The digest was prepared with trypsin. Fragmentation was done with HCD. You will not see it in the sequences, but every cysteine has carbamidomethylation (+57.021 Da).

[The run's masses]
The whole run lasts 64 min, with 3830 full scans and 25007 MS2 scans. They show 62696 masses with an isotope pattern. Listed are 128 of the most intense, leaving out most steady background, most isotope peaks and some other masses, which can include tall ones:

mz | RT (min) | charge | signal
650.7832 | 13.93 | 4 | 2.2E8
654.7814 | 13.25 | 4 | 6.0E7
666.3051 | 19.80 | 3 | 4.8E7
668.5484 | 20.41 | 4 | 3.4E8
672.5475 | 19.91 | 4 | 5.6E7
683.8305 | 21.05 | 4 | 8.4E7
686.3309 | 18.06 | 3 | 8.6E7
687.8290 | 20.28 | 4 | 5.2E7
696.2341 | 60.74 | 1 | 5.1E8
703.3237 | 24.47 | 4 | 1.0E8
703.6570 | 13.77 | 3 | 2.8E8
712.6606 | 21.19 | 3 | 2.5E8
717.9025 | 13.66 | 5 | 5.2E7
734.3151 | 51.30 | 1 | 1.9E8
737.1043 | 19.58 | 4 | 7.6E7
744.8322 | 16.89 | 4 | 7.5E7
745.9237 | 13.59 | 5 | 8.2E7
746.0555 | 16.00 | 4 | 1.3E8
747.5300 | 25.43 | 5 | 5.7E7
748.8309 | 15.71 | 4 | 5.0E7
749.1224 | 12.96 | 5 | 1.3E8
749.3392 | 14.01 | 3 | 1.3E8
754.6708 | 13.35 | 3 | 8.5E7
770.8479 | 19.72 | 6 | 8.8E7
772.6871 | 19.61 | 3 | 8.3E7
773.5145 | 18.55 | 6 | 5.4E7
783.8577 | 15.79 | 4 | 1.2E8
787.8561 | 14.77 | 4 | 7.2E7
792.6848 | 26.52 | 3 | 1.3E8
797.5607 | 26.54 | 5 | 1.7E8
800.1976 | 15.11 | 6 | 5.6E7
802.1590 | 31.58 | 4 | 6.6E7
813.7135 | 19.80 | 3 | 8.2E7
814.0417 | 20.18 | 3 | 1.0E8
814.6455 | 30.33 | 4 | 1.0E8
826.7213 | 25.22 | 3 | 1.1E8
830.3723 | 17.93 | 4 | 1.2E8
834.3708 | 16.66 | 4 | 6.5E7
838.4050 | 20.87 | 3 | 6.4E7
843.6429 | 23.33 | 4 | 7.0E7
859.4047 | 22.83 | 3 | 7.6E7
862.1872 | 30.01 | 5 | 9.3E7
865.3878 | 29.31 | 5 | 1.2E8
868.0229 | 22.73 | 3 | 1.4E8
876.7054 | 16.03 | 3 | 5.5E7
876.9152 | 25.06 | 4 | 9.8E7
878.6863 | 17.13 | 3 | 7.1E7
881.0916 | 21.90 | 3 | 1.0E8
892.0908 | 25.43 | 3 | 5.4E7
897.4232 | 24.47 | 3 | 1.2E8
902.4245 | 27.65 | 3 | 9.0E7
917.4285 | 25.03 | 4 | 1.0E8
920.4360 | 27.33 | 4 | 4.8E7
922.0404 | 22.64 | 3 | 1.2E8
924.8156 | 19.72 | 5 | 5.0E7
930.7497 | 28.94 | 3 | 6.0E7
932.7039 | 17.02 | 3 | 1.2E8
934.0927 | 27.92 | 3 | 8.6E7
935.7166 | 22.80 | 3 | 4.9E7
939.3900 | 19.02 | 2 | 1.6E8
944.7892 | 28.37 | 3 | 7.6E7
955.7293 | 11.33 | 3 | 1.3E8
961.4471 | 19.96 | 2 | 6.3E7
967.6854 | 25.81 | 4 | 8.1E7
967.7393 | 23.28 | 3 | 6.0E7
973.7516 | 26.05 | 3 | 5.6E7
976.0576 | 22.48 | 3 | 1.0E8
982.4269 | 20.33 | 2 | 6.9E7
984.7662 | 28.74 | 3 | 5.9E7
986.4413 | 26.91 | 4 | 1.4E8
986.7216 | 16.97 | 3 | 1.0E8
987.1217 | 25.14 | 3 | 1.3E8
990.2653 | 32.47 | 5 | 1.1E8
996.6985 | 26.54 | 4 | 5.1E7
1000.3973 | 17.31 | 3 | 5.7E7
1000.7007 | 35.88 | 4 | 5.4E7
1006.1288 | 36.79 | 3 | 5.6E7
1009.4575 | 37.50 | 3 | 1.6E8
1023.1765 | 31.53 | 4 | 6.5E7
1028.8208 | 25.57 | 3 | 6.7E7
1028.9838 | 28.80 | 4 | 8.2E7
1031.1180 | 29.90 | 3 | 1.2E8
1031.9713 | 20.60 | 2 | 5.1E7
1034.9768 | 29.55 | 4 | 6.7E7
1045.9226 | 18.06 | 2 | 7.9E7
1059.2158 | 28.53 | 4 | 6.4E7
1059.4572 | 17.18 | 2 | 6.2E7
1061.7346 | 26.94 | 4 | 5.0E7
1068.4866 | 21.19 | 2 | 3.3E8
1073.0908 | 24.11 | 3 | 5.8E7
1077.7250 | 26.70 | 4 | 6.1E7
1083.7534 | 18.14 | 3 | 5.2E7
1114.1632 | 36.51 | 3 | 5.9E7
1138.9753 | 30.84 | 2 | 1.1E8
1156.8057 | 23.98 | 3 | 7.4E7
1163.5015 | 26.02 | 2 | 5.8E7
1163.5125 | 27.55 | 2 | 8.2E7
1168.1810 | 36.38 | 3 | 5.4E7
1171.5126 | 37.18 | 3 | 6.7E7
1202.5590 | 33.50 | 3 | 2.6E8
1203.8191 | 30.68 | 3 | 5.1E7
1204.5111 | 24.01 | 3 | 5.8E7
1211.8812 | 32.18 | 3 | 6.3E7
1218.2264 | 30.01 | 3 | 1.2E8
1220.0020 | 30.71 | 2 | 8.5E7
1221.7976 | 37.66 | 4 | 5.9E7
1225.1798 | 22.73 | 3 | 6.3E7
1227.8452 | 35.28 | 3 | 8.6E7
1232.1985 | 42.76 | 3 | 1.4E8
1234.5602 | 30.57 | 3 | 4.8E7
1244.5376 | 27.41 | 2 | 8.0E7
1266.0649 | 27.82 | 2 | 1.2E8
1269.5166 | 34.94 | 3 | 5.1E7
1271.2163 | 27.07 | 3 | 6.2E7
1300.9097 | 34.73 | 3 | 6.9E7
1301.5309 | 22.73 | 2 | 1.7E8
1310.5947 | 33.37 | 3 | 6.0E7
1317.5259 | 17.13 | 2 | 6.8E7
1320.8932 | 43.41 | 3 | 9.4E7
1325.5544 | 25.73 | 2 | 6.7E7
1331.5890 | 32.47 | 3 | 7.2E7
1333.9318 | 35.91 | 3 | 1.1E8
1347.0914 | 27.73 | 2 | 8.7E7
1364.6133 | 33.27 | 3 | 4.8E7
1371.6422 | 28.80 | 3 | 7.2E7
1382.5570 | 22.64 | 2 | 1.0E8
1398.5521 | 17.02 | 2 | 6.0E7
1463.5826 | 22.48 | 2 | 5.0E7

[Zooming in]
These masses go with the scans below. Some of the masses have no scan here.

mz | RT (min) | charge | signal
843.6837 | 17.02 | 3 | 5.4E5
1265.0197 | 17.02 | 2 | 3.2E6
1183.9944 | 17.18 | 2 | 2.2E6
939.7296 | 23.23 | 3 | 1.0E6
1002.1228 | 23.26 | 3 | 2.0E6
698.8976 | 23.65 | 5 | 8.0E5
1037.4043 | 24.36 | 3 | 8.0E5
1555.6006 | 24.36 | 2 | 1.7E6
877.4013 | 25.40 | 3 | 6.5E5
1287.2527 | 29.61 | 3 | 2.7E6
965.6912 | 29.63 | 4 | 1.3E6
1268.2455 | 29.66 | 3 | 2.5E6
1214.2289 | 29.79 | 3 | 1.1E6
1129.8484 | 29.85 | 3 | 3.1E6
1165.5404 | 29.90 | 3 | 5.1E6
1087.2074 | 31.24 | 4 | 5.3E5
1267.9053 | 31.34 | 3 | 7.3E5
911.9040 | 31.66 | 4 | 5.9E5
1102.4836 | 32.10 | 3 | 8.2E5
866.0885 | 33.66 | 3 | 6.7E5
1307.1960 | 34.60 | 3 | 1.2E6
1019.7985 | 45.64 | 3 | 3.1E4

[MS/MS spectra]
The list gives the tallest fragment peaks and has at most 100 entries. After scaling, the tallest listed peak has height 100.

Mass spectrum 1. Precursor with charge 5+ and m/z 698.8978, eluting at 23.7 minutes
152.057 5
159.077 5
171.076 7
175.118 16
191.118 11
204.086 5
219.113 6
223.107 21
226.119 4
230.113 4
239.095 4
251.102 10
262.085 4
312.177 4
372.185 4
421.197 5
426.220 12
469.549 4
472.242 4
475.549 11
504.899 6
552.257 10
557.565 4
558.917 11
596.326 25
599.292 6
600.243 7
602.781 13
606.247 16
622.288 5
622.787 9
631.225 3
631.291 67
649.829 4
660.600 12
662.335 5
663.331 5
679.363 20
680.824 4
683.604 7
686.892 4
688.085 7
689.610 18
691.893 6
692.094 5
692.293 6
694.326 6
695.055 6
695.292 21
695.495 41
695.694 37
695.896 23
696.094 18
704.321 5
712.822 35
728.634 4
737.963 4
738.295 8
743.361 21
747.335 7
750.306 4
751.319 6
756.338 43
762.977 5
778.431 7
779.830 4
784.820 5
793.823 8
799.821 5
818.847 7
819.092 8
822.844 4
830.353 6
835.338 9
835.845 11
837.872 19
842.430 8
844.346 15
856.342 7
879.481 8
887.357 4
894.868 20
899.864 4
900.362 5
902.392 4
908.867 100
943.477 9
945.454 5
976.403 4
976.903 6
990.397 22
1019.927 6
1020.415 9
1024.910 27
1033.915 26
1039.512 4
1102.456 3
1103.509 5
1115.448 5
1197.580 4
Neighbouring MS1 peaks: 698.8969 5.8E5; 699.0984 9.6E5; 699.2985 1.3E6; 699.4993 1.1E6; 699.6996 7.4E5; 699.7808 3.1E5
Peak annotations: [(908.867, "b14²⁺"), (631.291, "y11²⁺"), (756.338, "y13²⁺"), (695.495, "precursor-NH3⁵⁺"), (695.694, "precursor-NH3⁵⁺+i"), (712.822, "y12²⁺"), (1024.910, "b16-H2O²⁺"), (1033.915, "b16²⁺"), (596.326, "y5"), (695.896, "precursor-NH3⁵⁺+2i"), (990.397, "b15²⁺"), (695.292, "precursor-H2O⁵⁺"), (223.107, "internal YS-CO"), (743.361, "y6"), (679.363, "y6-CH4SO"), (837.872, "y14²⁺"), (689.610, "b16³⁺"), (696.094, "precursor-NH3⁵⁺+3i"), (175.118, "y1"), (606.247, "b14³⁺"), (844.346, "b13²⁺"), (602.781, "y10²⁺"), (660.600, "b15³⁺"), (426.220, "y3"), (558.917, "y14³⁺"), (475.549, "y12³⁺"), (835.845, "b13-H2O²⁺+i"), (191.118, "a2"), (251.102, "internal YS"), (552.257, "y9²⁺"), (835.338, "b13-H2O²⁺"), (943.477, "y8"), (879.481, "y8-CH4SO"), (793.823, "b12²⁺"), (842.430, "y7"), (778.431, "y7-CH4SO"), (747.335, "y13-H2O²⁺"), (599.292, "y11-CH4SO²⁺"), (219.113, "b2"), (784.820, "b12-H2O²⁺"), (1115.448, "b17²⁺"), (421.197, "y11³⁺"), (762.977, "b18³⁺"), (622.288, "y11-H2O²⁺"), (1103.509, "y9"), (900.362, "b14-NH3²⁺"), (159.077, "internal GT"), (472.242, "y8²⁺"), (1039.512, "y9-CH4SO"), (902.392, "y15²⁺"), (312.177, "y2"), (750.306, "b11²⁺"), (680.824, "y12-CH4SO²⁺"), (372.185, "y6²⁺"), (899.864, "b14-H2O²⁺"), (1197.580, "y11-CH4SO"), (262.085, "internal TC")]
Likeliest peptide: AFTCHCRRSCYSTEYSYGTCTVM[Oxidation]GINHR, probability 0.99

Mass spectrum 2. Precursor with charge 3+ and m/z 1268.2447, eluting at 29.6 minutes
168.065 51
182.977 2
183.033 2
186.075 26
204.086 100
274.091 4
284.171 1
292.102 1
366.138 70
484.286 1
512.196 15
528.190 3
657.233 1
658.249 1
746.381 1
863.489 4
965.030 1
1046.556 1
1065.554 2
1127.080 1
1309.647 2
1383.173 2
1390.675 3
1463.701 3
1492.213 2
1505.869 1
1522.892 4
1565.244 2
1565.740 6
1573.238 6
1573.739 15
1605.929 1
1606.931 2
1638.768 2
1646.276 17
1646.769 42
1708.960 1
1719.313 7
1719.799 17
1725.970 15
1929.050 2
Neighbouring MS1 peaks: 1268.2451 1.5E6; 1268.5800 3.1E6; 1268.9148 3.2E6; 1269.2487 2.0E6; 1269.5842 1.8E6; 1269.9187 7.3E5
Peak annotations: none
Likeliest peptide: unassigned

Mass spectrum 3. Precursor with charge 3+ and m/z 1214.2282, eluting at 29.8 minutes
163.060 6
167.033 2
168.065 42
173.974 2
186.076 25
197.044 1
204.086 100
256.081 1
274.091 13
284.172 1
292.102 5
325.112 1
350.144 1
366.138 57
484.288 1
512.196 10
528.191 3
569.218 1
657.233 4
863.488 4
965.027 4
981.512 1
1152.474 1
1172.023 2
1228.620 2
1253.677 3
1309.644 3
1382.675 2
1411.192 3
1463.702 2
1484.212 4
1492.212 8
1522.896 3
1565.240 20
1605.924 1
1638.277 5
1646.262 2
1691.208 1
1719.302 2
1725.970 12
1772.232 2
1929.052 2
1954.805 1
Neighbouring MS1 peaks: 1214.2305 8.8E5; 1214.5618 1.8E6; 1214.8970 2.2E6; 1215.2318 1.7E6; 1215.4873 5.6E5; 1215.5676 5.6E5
Peak annotations: none
Likeliest peptide: none found

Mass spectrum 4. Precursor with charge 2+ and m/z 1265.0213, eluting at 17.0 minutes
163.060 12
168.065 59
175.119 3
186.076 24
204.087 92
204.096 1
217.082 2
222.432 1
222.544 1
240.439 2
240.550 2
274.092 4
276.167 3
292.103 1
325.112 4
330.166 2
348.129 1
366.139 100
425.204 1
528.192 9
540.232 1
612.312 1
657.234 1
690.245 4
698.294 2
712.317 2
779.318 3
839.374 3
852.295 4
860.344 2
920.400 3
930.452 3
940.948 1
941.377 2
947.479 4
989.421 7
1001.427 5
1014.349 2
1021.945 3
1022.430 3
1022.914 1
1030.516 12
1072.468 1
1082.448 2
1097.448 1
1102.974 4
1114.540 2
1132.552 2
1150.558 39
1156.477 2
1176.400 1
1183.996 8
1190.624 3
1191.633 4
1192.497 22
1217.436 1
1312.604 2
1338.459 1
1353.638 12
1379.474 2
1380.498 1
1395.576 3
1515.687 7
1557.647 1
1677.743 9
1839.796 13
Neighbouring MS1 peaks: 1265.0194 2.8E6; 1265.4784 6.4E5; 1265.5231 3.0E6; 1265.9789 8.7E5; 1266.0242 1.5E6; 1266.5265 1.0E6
Peak annotations: [(366.139, "ox HexHexNAc"), (204.087, "ox HexNAc"), (168.065, "ox HexNAc-2H2O"), (1150.558, "Y1"), (186.076, "ox HexNAc-H2O"), (1839.796, "Y5"), (1353.638, "Y2"), (528.192, "ox Hex2HexNAc"), (1677.743, "Y4"), (1515.687, "Y3"), (947.479, "Y0"), (276.167, "y2"), (175.119, "y1"), (920.400, "Y5²⁺"), (839.374, "Y4²⁺"), (330.166, "b3"), (217.082, "b2")]
Likeliest peptide: SELVNETR plus an N-glycan near 1582 Da; its composition is open, probability 0.90

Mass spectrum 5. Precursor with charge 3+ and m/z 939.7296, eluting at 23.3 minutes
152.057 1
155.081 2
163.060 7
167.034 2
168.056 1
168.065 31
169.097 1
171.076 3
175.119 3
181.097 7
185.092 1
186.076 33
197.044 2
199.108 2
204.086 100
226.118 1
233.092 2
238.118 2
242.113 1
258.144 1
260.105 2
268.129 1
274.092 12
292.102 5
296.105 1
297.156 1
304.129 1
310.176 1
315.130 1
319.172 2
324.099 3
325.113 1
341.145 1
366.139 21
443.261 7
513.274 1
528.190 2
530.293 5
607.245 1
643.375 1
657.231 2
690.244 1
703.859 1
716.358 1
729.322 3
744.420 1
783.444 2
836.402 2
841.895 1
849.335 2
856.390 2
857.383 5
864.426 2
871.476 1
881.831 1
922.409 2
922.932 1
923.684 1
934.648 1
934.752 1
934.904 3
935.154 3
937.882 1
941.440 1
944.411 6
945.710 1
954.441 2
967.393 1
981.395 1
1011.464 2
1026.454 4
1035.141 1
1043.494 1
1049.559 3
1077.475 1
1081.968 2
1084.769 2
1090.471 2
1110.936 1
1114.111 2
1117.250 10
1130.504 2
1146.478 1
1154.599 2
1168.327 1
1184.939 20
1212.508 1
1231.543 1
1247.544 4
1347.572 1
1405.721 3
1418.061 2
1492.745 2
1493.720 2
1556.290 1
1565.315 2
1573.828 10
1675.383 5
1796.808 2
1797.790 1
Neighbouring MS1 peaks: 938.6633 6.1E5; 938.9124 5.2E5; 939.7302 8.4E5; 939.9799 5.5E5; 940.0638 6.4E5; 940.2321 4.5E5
Peak annotations: [(944.411, "y9"), (857.383, "y8"), (1026.454, "y19²⁺"), (1247.544, "y23²⁺"), (324.099, "b2"), (729.322, "y6"), (1081.968, "y20-NH3²⁺"), (1130.504, "y11"), (1090.471, "y20²⁺"), (856.390, "y16²⁺"), (1043.494, "y10"), (310.176, "y2"), (296.105, "a2"), (1231.543, "y12")]
Likeliest peptide: YCADQQPENHEVDTSVSGAGCTTYK, probability 0.90

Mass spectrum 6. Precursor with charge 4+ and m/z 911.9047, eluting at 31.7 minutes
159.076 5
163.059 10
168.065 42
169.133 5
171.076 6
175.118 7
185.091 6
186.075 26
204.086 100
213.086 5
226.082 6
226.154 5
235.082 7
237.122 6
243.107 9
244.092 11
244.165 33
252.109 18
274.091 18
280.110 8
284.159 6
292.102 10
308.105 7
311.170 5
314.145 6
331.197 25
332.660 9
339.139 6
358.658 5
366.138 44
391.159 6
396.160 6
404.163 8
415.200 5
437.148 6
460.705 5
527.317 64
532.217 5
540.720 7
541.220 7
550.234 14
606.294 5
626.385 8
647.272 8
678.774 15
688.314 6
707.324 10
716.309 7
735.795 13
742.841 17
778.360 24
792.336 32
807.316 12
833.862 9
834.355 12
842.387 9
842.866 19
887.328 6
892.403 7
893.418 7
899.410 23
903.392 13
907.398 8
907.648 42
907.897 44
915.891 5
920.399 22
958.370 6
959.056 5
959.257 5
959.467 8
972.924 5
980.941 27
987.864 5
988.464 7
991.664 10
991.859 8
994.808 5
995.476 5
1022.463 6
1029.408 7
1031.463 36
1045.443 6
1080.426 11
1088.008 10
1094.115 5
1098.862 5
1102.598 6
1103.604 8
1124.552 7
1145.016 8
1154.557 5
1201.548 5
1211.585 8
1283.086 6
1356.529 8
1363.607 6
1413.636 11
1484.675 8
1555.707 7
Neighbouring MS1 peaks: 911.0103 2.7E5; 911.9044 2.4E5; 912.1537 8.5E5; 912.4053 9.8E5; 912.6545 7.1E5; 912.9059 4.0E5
Peak annotations: [(527.317, "y5"), (907.897, "precursor-NH3⁴⁺+i"), (907.648, "precursor-NH3⁴⁺"), (1031.463, "y20²⁺"), (244.165, "y2"), (792.336, "b14²⁺"), (980.941, "y19²⁺"), (331.197, "y3"), (778.360, "y16²⁺"), (899.410, "y18²⁺"), (920.399, "b9"), (842.866, "b15²⁺"), (252.109, "b2"), (742.841, "y15²⁺"), (678.774, "b12²⁺"), (550.234, "b6"), (735.795, "b13²⁺"), (834.355, "b15-NH3²⁺"), (807.316, "b8"), (244.092, "internal EN"), (1413.636, "y14"), (1080.426, "b10"), (1088.008, "y21²⁺"), (707.324, "y14²⁺"), (833.862, "b15-H2O²⁺"), (243.107, "internal NQ"), (842.387, "y17²⁺"), (1211.585, "y12"), (1484.675, "y15"), (404.163, "b8²⁺"), (907.398, "precursor-H2O⁴⁺"), (626.385, "y6"), (1356.529, "b12"), (280.110, "internal CF-CO"), (235.082, "b2-NH3"), (541.220, "b10²⁺+i"), (892.403, "a9"), (1124.552, "y11"), (1555.707, "y16"), (308.105, "internal CF"), (540.720, "b10²⁺"), (1022.463, "y20-H2O²⁺"), (284.159, "internal PVS"), (1283.086, "y24²⁺"), (339.139, "b3"), (314.145, "internal NQA"), (1045.443, "b18²⁺"), (391.159, "internal FEN"), (185.091, "internal SP"), (396.160, "b4"), (437.148, "internal CFE"), (226.082, "internal EN-H2O"), (460.705, "b9²⁺"), (226.154, "y2-H2O"), (606.294, "y12²⁺"), (159.076, "internal AS")]
Likeliest peptide: NHSGPGPCICFENLTYNQAASDSGSCGHVPVSPK, probability 0.99

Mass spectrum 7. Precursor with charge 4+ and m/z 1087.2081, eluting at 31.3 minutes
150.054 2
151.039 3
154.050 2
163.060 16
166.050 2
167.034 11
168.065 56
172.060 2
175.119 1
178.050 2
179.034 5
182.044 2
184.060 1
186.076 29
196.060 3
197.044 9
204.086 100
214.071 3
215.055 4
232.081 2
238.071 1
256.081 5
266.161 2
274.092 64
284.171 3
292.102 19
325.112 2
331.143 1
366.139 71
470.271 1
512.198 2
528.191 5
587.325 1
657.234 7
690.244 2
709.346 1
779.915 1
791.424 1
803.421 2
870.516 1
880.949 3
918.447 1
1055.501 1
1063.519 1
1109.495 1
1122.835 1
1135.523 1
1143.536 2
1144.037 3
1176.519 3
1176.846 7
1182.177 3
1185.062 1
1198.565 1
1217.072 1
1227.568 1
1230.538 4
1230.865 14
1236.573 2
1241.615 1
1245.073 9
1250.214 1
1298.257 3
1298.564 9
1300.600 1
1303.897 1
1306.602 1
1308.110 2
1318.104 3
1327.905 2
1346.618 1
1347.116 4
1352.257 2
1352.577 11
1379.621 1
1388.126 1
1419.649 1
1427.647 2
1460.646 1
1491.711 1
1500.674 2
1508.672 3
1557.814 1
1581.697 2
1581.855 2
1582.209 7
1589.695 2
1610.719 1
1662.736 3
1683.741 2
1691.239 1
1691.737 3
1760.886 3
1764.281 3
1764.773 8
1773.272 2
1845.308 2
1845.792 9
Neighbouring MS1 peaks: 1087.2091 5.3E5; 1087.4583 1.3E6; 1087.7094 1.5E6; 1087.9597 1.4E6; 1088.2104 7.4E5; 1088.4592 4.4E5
Peak annotations: [(204.086, "ox HexNAc"), (366.139, "ox HexHexNAc"), (274.092, "ox NeuAc-H2O"), (168.065, "ox HexNAc-2H2O"), (186.076, "ox HexNAc-H2O"), (292.102, "ox NeuAc"), (1245.073, "Y1²⁺"), (657.234, "ox HexHexNAcNeuAc"), (528.191, "ox Hex2HexNAc"), (1347.116, "Y2²⁺+i"), (1144.037, "Y0²⁺+i"), (1318.104, "Y1+Fuc²⁺"), (1508.672, "Y4²⁺"), (284.171, "y2"), (1427.647, "Y3²⁺"), (803.421, "y6"), (512.198, "ox HexHexNAcFuc"), (1143.536, "Y0²⁺"), (1589.695, "Y5²⁺"), (266.161, "y2-H2O"), (331.143, "b3"), (1346.618, "Y2²⁺"), (1241.615, "y10"), (1419.649, "Y2+Fuc²⁺"), (470.271, "y4"), (918.447, "y7"), (1063.519, "y19²⁺"), (709.346, "y19³⁺")]
Likeliest peptide: CGLSQSQGN[Glycan:HexNAc4Hex5Fuc1NeuAc1]LSHVDWFSVHK, probability 0.90

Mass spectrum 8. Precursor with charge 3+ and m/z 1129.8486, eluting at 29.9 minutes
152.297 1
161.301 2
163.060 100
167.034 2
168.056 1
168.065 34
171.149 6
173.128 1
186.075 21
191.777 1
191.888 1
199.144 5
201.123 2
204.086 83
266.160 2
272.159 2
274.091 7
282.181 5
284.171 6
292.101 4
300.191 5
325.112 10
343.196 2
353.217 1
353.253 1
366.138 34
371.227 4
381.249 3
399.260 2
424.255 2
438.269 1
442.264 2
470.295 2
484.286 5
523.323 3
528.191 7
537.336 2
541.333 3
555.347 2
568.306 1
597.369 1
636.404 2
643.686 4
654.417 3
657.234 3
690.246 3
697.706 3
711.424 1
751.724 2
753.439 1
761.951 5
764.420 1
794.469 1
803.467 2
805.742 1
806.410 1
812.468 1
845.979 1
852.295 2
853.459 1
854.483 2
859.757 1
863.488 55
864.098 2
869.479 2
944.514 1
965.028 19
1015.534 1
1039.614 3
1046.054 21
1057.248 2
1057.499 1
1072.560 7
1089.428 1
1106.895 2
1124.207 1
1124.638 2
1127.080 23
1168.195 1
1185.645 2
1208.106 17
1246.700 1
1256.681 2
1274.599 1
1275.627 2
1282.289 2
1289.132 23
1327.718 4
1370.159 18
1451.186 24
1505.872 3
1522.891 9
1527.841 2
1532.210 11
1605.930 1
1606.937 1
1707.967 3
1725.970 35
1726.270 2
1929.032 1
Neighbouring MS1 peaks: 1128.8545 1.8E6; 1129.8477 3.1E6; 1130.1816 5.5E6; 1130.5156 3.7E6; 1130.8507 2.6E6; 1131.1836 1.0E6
Peak annotations: [(204.086, "ox HexNAc"), (863.488, "Y1²⁺"), (1725.970, "Y1"), (168.065, "ox HexNAc-2H2O"), (366.138, "ox HexHexNAc"), (1127.080, "Y4²⁺"), (1046.054, "Y3²⁺"), (186.075, "ox HexNAc-H2O"), (965.028, "Y2²⁺"), (1208.106, "Y5²⁺"), (1522.891, "Y0"), (528.191, "ox Hex2HexNAc"), (284.171, "y2"), (171.149, "a2"), (199.144, "b2"), (300.191, "b3"), (282.181, "b3-H2O"), (761.951, "Y0²⁺"), (484.286, "y4"), (643.686, "Y2³⁺"), (371.227, "internal VTVA"), (541.333, "b6"), (697.706, "Y3³⁺"), (381.249, "b4-H2O"), (1039.614, "b11"), (654.417, "b7"), (523.323, "b6-H2O"), (869.479, "y8"), (343.196, "internal TVAA"), (470.295, "b5"), (636.404, "b7-H2O"), (266.160, "y2-H2O"), (272.159, "internal TVA"), (1124.638, "y11"), (201.123, "internal VT"), (399.260, "b4"), (751.724, "Y4³⁺"), (173.128, "internal VT-CO"), (597.369, "y5"), (1929.032, "Y2"), (794.469, "b9-H2O"), (812.468, "y7"), (805.742, "Y5³⁺")]
Likeliest peptide: VVTVAALGTNISIHK with an N-glycan of about 1865 Da, composition not settled, probability 0.90

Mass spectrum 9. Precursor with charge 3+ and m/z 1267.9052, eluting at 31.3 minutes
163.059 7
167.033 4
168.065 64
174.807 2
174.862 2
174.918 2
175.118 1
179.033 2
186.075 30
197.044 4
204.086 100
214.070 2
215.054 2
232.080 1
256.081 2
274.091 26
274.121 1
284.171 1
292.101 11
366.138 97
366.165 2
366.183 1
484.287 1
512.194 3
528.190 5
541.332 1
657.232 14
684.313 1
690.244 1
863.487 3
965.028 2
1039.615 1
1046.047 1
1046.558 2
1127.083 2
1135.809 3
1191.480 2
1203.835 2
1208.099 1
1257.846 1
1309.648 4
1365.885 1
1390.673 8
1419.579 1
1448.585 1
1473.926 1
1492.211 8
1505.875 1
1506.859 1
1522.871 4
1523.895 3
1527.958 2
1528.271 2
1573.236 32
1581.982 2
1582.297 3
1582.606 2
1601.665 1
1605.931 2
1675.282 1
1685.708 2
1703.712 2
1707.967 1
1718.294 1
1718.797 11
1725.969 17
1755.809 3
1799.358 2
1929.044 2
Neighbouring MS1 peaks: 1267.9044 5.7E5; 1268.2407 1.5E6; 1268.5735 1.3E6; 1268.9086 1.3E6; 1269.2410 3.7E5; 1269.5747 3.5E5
Peak annotations: [(204.086, "ox HexNAc"), (366.138, "ox HexHexNAc"), (168.065, "ox HexNAc-2H2O"), (186.075, "ox HexNAc-H2O"), (274.091, "ox NeuAc-H2O"), (1725.969, "Y1"), (657.232, "ox HexHexNAcNeuAc"), (292.101, "ox NeuAc"), (528.190, "ox Hex2HexNAc"), (1522.871, "Y0"), (863.487, "Y1²⁺"), (965.028, "Y2²⁺"), (1127.083, "Y4²⁺"), (1929.044, "Y2"), (541.332, "b6"), (484.287, "y4"), (1208.099, "Y5²⁺"), (1039.615, "b11"), (284.171, "y2"), (1046.047, "Y3²⁺")]
Likeliest peptide: VVTVAALGTNISIHK, glycosylated (about 2279 Da of glycan, composition uncertain), probability 0.90

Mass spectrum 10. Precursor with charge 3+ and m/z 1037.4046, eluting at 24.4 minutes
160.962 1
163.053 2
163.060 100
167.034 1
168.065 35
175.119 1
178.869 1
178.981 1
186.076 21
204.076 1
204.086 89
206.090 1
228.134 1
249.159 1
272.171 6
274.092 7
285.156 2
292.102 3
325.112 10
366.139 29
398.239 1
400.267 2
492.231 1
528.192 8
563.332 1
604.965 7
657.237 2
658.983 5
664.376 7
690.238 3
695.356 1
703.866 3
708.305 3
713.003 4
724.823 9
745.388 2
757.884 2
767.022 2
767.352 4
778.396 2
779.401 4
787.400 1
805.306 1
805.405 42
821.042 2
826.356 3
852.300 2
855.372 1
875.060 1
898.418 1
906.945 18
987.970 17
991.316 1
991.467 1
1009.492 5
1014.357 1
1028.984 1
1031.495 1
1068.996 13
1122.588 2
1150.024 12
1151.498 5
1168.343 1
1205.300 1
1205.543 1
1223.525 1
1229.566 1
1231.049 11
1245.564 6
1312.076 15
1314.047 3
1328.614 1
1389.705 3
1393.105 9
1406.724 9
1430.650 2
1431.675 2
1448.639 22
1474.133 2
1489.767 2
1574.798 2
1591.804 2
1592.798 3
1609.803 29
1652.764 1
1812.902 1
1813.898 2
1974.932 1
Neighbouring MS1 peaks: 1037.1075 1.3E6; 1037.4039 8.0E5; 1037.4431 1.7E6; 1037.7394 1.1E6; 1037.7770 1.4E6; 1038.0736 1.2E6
Peak annotations: [(204.086, "ox HexNAc"), (168.065, "ox HexNAc-2H2O"), (366.139, "ox HexHexNAc"), (1448.639, "Y1"), (186.076, "ox HexNAc-H2O"), (724.823, "Y1²⁺"), (528.192, "ox Hex2HexNAc"), (1245.564, "Y0"), (826.356, "Y2²⁺"), (708.305, "y6"), (492.231, "y4"), (249.159, "a2"), (855.372, "y7")]
Likeliest peptide: YLNFSESEEK carrying about 1865 Da of N-glycan of unsettled composition, probability 0.90

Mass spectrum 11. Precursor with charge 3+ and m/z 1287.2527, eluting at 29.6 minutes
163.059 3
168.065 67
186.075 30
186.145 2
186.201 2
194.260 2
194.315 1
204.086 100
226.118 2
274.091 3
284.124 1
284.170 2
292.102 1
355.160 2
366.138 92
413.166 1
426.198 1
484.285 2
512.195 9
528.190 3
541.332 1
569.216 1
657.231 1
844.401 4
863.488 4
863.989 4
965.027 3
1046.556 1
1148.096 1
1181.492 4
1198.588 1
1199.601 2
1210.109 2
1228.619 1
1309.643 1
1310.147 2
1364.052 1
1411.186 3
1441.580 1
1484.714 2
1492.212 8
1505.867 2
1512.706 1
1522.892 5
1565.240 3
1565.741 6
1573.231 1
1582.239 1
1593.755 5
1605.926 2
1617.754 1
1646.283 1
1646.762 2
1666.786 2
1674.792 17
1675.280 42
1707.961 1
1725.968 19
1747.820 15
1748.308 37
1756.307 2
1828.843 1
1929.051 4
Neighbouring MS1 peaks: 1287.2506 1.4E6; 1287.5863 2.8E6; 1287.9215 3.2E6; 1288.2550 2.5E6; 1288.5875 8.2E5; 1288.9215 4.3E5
Peak annotations: [(204.086, "ox HexNAc"), (366.138, "ox HexHexNAc"), (168.065, "ox HexNAc-2H2O"), (186.075, "ox HexNAc-H2O"), (1725.968, "Y1"), (512.195, "ox HexHexNAcFuc"), (1522.892, "Y0"), (863.989, "Y1²⁺+i"), (1929.051, "Y2"), (863.488, "Y1²⁺"), (965.027, "Y2²⁺"), (528.190, "ox Hex2HexNAc"), (484.285, "y4"), (284.170, "y2"), (541.332, "b6")]
Likeliest peptide: VVTVAALGTNISIHK plus an N-glycan near 2337 Da; its composition is open, probability 0.90

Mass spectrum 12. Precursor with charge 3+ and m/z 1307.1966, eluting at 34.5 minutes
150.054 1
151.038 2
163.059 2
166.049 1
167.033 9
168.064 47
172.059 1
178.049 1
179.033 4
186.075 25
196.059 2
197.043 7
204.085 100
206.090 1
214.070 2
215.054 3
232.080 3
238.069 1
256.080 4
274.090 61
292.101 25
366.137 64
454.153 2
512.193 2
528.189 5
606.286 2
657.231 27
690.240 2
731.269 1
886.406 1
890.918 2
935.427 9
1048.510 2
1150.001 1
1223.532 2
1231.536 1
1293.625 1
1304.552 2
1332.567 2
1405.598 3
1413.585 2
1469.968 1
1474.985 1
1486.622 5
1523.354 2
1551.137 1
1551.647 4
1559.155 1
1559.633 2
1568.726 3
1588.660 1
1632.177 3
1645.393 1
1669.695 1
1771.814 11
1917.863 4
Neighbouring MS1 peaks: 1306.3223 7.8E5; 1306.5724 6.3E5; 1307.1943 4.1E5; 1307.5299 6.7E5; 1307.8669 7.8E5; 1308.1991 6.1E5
Peak annotations: [(204.085, "ox HexNAc"), (366.137, "ox HexHexNAc"), (274.090, "ox NeuAc-H2O"), (168.064, "ox HexNAc-2H2O"), (657.231, "ox HexHexNAcNeuAc"), (186.075, "ox HexNAc-H2O"), (292.101, "ox NeuAc"), (1771.814, "Y1"), (935.427, "y8"), (528.189, "ox Hex2HexNAc"), (1917.863, "Y1+Fuc"), (1568.726, "Y0"), (1405.598, "b13-NH3"), (512.193, "ox HexHexNAcFuc"), (1048.510, "y9"), (606.286, "y5"), (1150.001, "Y4²⁺"), (886.406, "Y1²⁺")]
Likeliest peptide: AFN[Glycan:HexNAc4Hex5Fuc1NeuAc2]STLPTMAQMEK, probability 0.90

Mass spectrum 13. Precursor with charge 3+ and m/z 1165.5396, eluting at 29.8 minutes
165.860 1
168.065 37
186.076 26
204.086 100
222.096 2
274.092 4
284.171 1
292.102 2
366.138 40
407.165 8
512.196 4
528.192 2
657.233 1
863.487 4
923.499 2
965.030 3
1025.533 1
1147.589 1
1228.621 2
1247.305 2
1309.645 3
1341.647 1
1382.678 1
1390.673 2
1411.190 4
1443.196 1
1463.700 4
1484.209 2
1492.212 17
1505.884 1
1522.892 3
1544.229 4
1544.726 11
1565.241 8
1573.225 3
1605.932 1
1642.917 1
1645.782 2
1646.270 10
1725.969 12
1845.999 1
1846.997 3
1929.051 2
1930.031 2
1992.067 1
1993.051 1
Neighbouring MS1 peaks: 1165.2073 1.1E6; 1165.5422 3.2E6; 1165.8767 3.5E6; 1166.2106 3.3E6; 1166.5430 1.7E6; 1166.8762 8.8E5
Peak annotations: none
Likeliest peptide: no peptide assigned

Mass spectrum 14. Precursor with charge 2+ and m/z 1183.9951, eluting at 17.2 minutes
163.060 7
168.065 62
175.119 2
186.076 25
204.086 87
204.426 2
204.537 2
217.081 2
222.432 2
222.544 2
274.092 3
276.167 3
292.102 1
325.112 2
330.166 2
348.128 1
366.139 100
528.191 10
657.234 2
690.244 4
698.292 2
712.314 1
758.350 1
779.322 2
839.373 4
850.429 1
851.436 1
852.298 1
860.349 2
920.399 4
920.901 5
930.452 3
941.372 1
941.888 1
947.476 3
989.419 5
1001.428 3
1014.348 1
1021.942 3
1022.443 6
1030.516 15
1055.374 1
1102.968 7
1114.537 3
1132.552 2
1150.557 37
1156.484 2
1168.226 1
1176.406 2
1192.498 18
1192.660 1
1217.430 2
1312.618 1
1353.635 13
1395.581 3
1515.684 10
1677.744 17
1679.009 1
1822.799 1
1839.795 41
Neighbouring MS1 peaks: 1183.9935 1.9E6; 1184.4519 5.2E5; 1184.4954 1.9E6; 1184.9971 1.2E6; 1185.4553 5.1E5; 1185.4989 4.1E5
Peak annotations: [(366.139, "ox HexHexNAc"), (204.086, "ox HexNAc"), (168.065, "ox HexNAc-2H2O"), (1839.795, "Y5"), (1150.557, "Y1"), (186.076, "ox HexNAc-H2O"), (1677.744, "Y4"), (1353.635, "Y2"), (1515.684, "Y3"), (528.191, "ox Hex2HexNAc"), (920.901, "Y5²⁺+i"), (920.399, "Y5²⁺"), (839.373, "Y4²⁺"), (947.476, "Y0"), (276.167, "y2"), (175.119, "y1"), (330.166, "b3"), (217.081, "b2"), (758.350, "Y3²⁺")]
Likeliest peptide: SELVNETR carrying about 1420 Da of N-glycan of unsettled composition, probability 0.90

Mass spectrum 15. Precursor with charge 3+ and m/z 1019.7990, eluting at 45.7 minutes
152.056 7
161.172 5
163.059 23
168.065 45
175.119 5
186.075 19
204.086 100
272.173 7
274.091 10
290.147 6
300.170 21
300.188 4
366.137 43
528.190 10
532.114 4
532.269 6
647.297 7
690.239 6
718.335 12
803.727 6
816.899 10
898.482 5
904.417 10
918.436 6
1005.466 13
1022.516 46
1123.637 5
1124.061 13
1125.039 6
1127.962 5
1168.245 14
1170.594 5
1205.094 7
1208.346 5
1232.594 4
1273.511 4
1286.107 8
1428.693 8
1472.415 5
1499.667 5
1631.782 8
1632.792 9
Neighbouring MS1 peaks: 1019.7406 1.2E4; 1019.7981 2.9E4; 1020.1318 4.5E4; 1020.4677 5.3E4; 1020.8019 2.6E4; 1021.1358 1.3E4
Peak annotations: [(204.086, "ox HexNAc"), (1022.516, "Y1²⁺"), (168.065, "ox HexNAc-2H2O"), (366.137, "ox HexHexNAc"), (300.170, "b2"), (186.075, "ox HexNAc-H2O"), (1124.061, "Y2²⁺"), (1005.466, "y8"), (718.335, "y6"), (904.417, "y7"), (528.190, "ox Hex2HexNAc"), (1286.107, "Y4²⁺"), (1428.693, "y12"), (647.297, "y5"), (272.173, "a2"), (1205.094, "Y3²⁺"), (803.727, "Y3³⁺"), (532.269, "y4"), (290.147, "y2"), (175.119, "y1"), (1123.637, "b9"), (1232.594, "y10")]
Likeliest peptide: LWLPVN[Glycan:HexNAc2Hex5]LTWADLEDR, probability 0.90

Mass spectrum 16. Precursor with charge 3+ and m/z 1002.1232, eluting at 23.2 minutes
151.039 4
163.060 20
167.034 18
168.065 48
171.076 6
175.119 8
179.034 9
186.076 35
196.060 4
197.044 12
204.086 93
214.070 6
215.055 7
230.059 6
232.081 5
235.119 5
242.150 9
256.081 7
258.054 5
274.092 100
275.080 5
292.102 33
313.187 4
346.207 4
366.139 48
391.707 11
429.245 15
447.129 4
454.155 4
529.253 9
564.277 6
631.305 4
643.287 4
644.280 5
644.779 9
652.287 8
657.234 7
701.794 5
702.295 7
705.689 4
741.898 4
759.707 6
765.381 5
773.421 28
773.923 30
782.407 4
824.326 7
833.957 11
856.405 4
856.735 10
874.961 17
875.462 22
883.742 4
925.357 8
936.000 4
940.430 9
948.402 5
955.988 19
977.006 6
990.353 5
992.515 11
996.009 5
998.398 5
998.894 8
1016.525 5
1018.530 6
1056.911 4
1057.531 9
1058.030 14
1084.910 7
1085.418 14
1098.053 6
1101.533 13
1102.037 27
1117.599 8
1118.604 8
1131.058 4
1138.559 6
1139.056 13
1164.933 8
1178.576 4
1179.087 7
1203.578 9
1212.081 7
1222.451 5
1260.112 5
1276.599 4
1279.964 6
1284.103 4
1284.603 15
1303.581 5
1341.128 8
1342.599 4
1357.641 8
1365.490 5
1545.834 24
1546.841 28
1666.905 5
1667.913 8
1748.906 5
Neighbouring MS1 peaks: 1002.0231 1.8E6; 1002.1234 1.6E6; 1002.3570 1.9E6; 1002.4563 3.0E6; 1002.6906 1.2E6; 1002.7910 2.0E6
Peak annotations: none
Likeliest peptide: not identified

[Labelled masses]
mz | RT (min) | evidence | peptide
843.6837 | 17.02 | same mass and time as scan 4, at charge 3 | SELVNETR plus an N-glycan near 1582 Da; its composition is open
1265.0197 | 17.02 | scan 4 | SELVNETR carrying about 1582 Da of N-glycan of unsettled composition
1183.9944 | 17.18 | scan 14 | SELVNETR plus an N-glycan near 1420 Da; its composition is open
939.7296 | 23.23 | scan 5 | YCADQQPENHEVDTSVSGAGCTTYK
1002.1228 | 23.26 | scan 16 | unknown
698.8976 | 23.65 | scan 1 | AFTCHCRRSCYSTEYSYGTCTVM[Oxidation]GINHR
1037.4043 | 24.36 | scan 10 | YLNFSESEEK, glycosylated (about 1865 Da of glycan, composition uncertain)
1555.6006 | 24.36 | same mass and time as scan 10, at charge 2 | YLNFSESEEK plus an N-glycan near 1865 Da; its composition is open
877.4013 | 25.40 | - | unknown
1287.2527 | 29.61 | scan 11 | VVTVAALGTNISIHK plus an N-glycan near 2337 Da; its composition is open
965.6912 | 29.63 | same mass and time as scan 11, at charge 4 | VVTVAALGTNISIHK carrying about 2337 Da of N-glycan of unsettled composition
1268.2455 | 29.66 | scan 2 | unknown
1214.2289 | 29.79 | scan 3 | unknown
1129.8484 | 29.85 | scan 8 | VVTVAALGTNISIHK with an N-glycan of about 1865 Da, composition not settled
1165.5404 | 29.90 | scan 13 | unknown
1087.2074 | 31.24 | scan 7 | CGLSQSQGN[Glycan:HexNAc4Hex5Fuc1NeuAc1]LSHVDWFSVHK
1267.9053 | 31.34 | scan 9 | VVTVAALGTNISIHK plus an N-glycan near 2279 Da; its composition is open
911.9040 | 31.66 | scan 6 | NHSGPGPCICFENLTYNQAASDSGSCGHVPVSPK
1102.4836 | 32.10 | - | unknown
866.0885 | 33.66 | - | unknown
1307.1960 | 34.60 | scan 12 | AFN[Glycan:HexNAc4Hex5Fuc1NeuAc2]STLPTMAQMEK
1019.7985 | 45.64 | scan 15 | LWLPVN[Glycan:HexNAc2Hex5]LTWADLEDR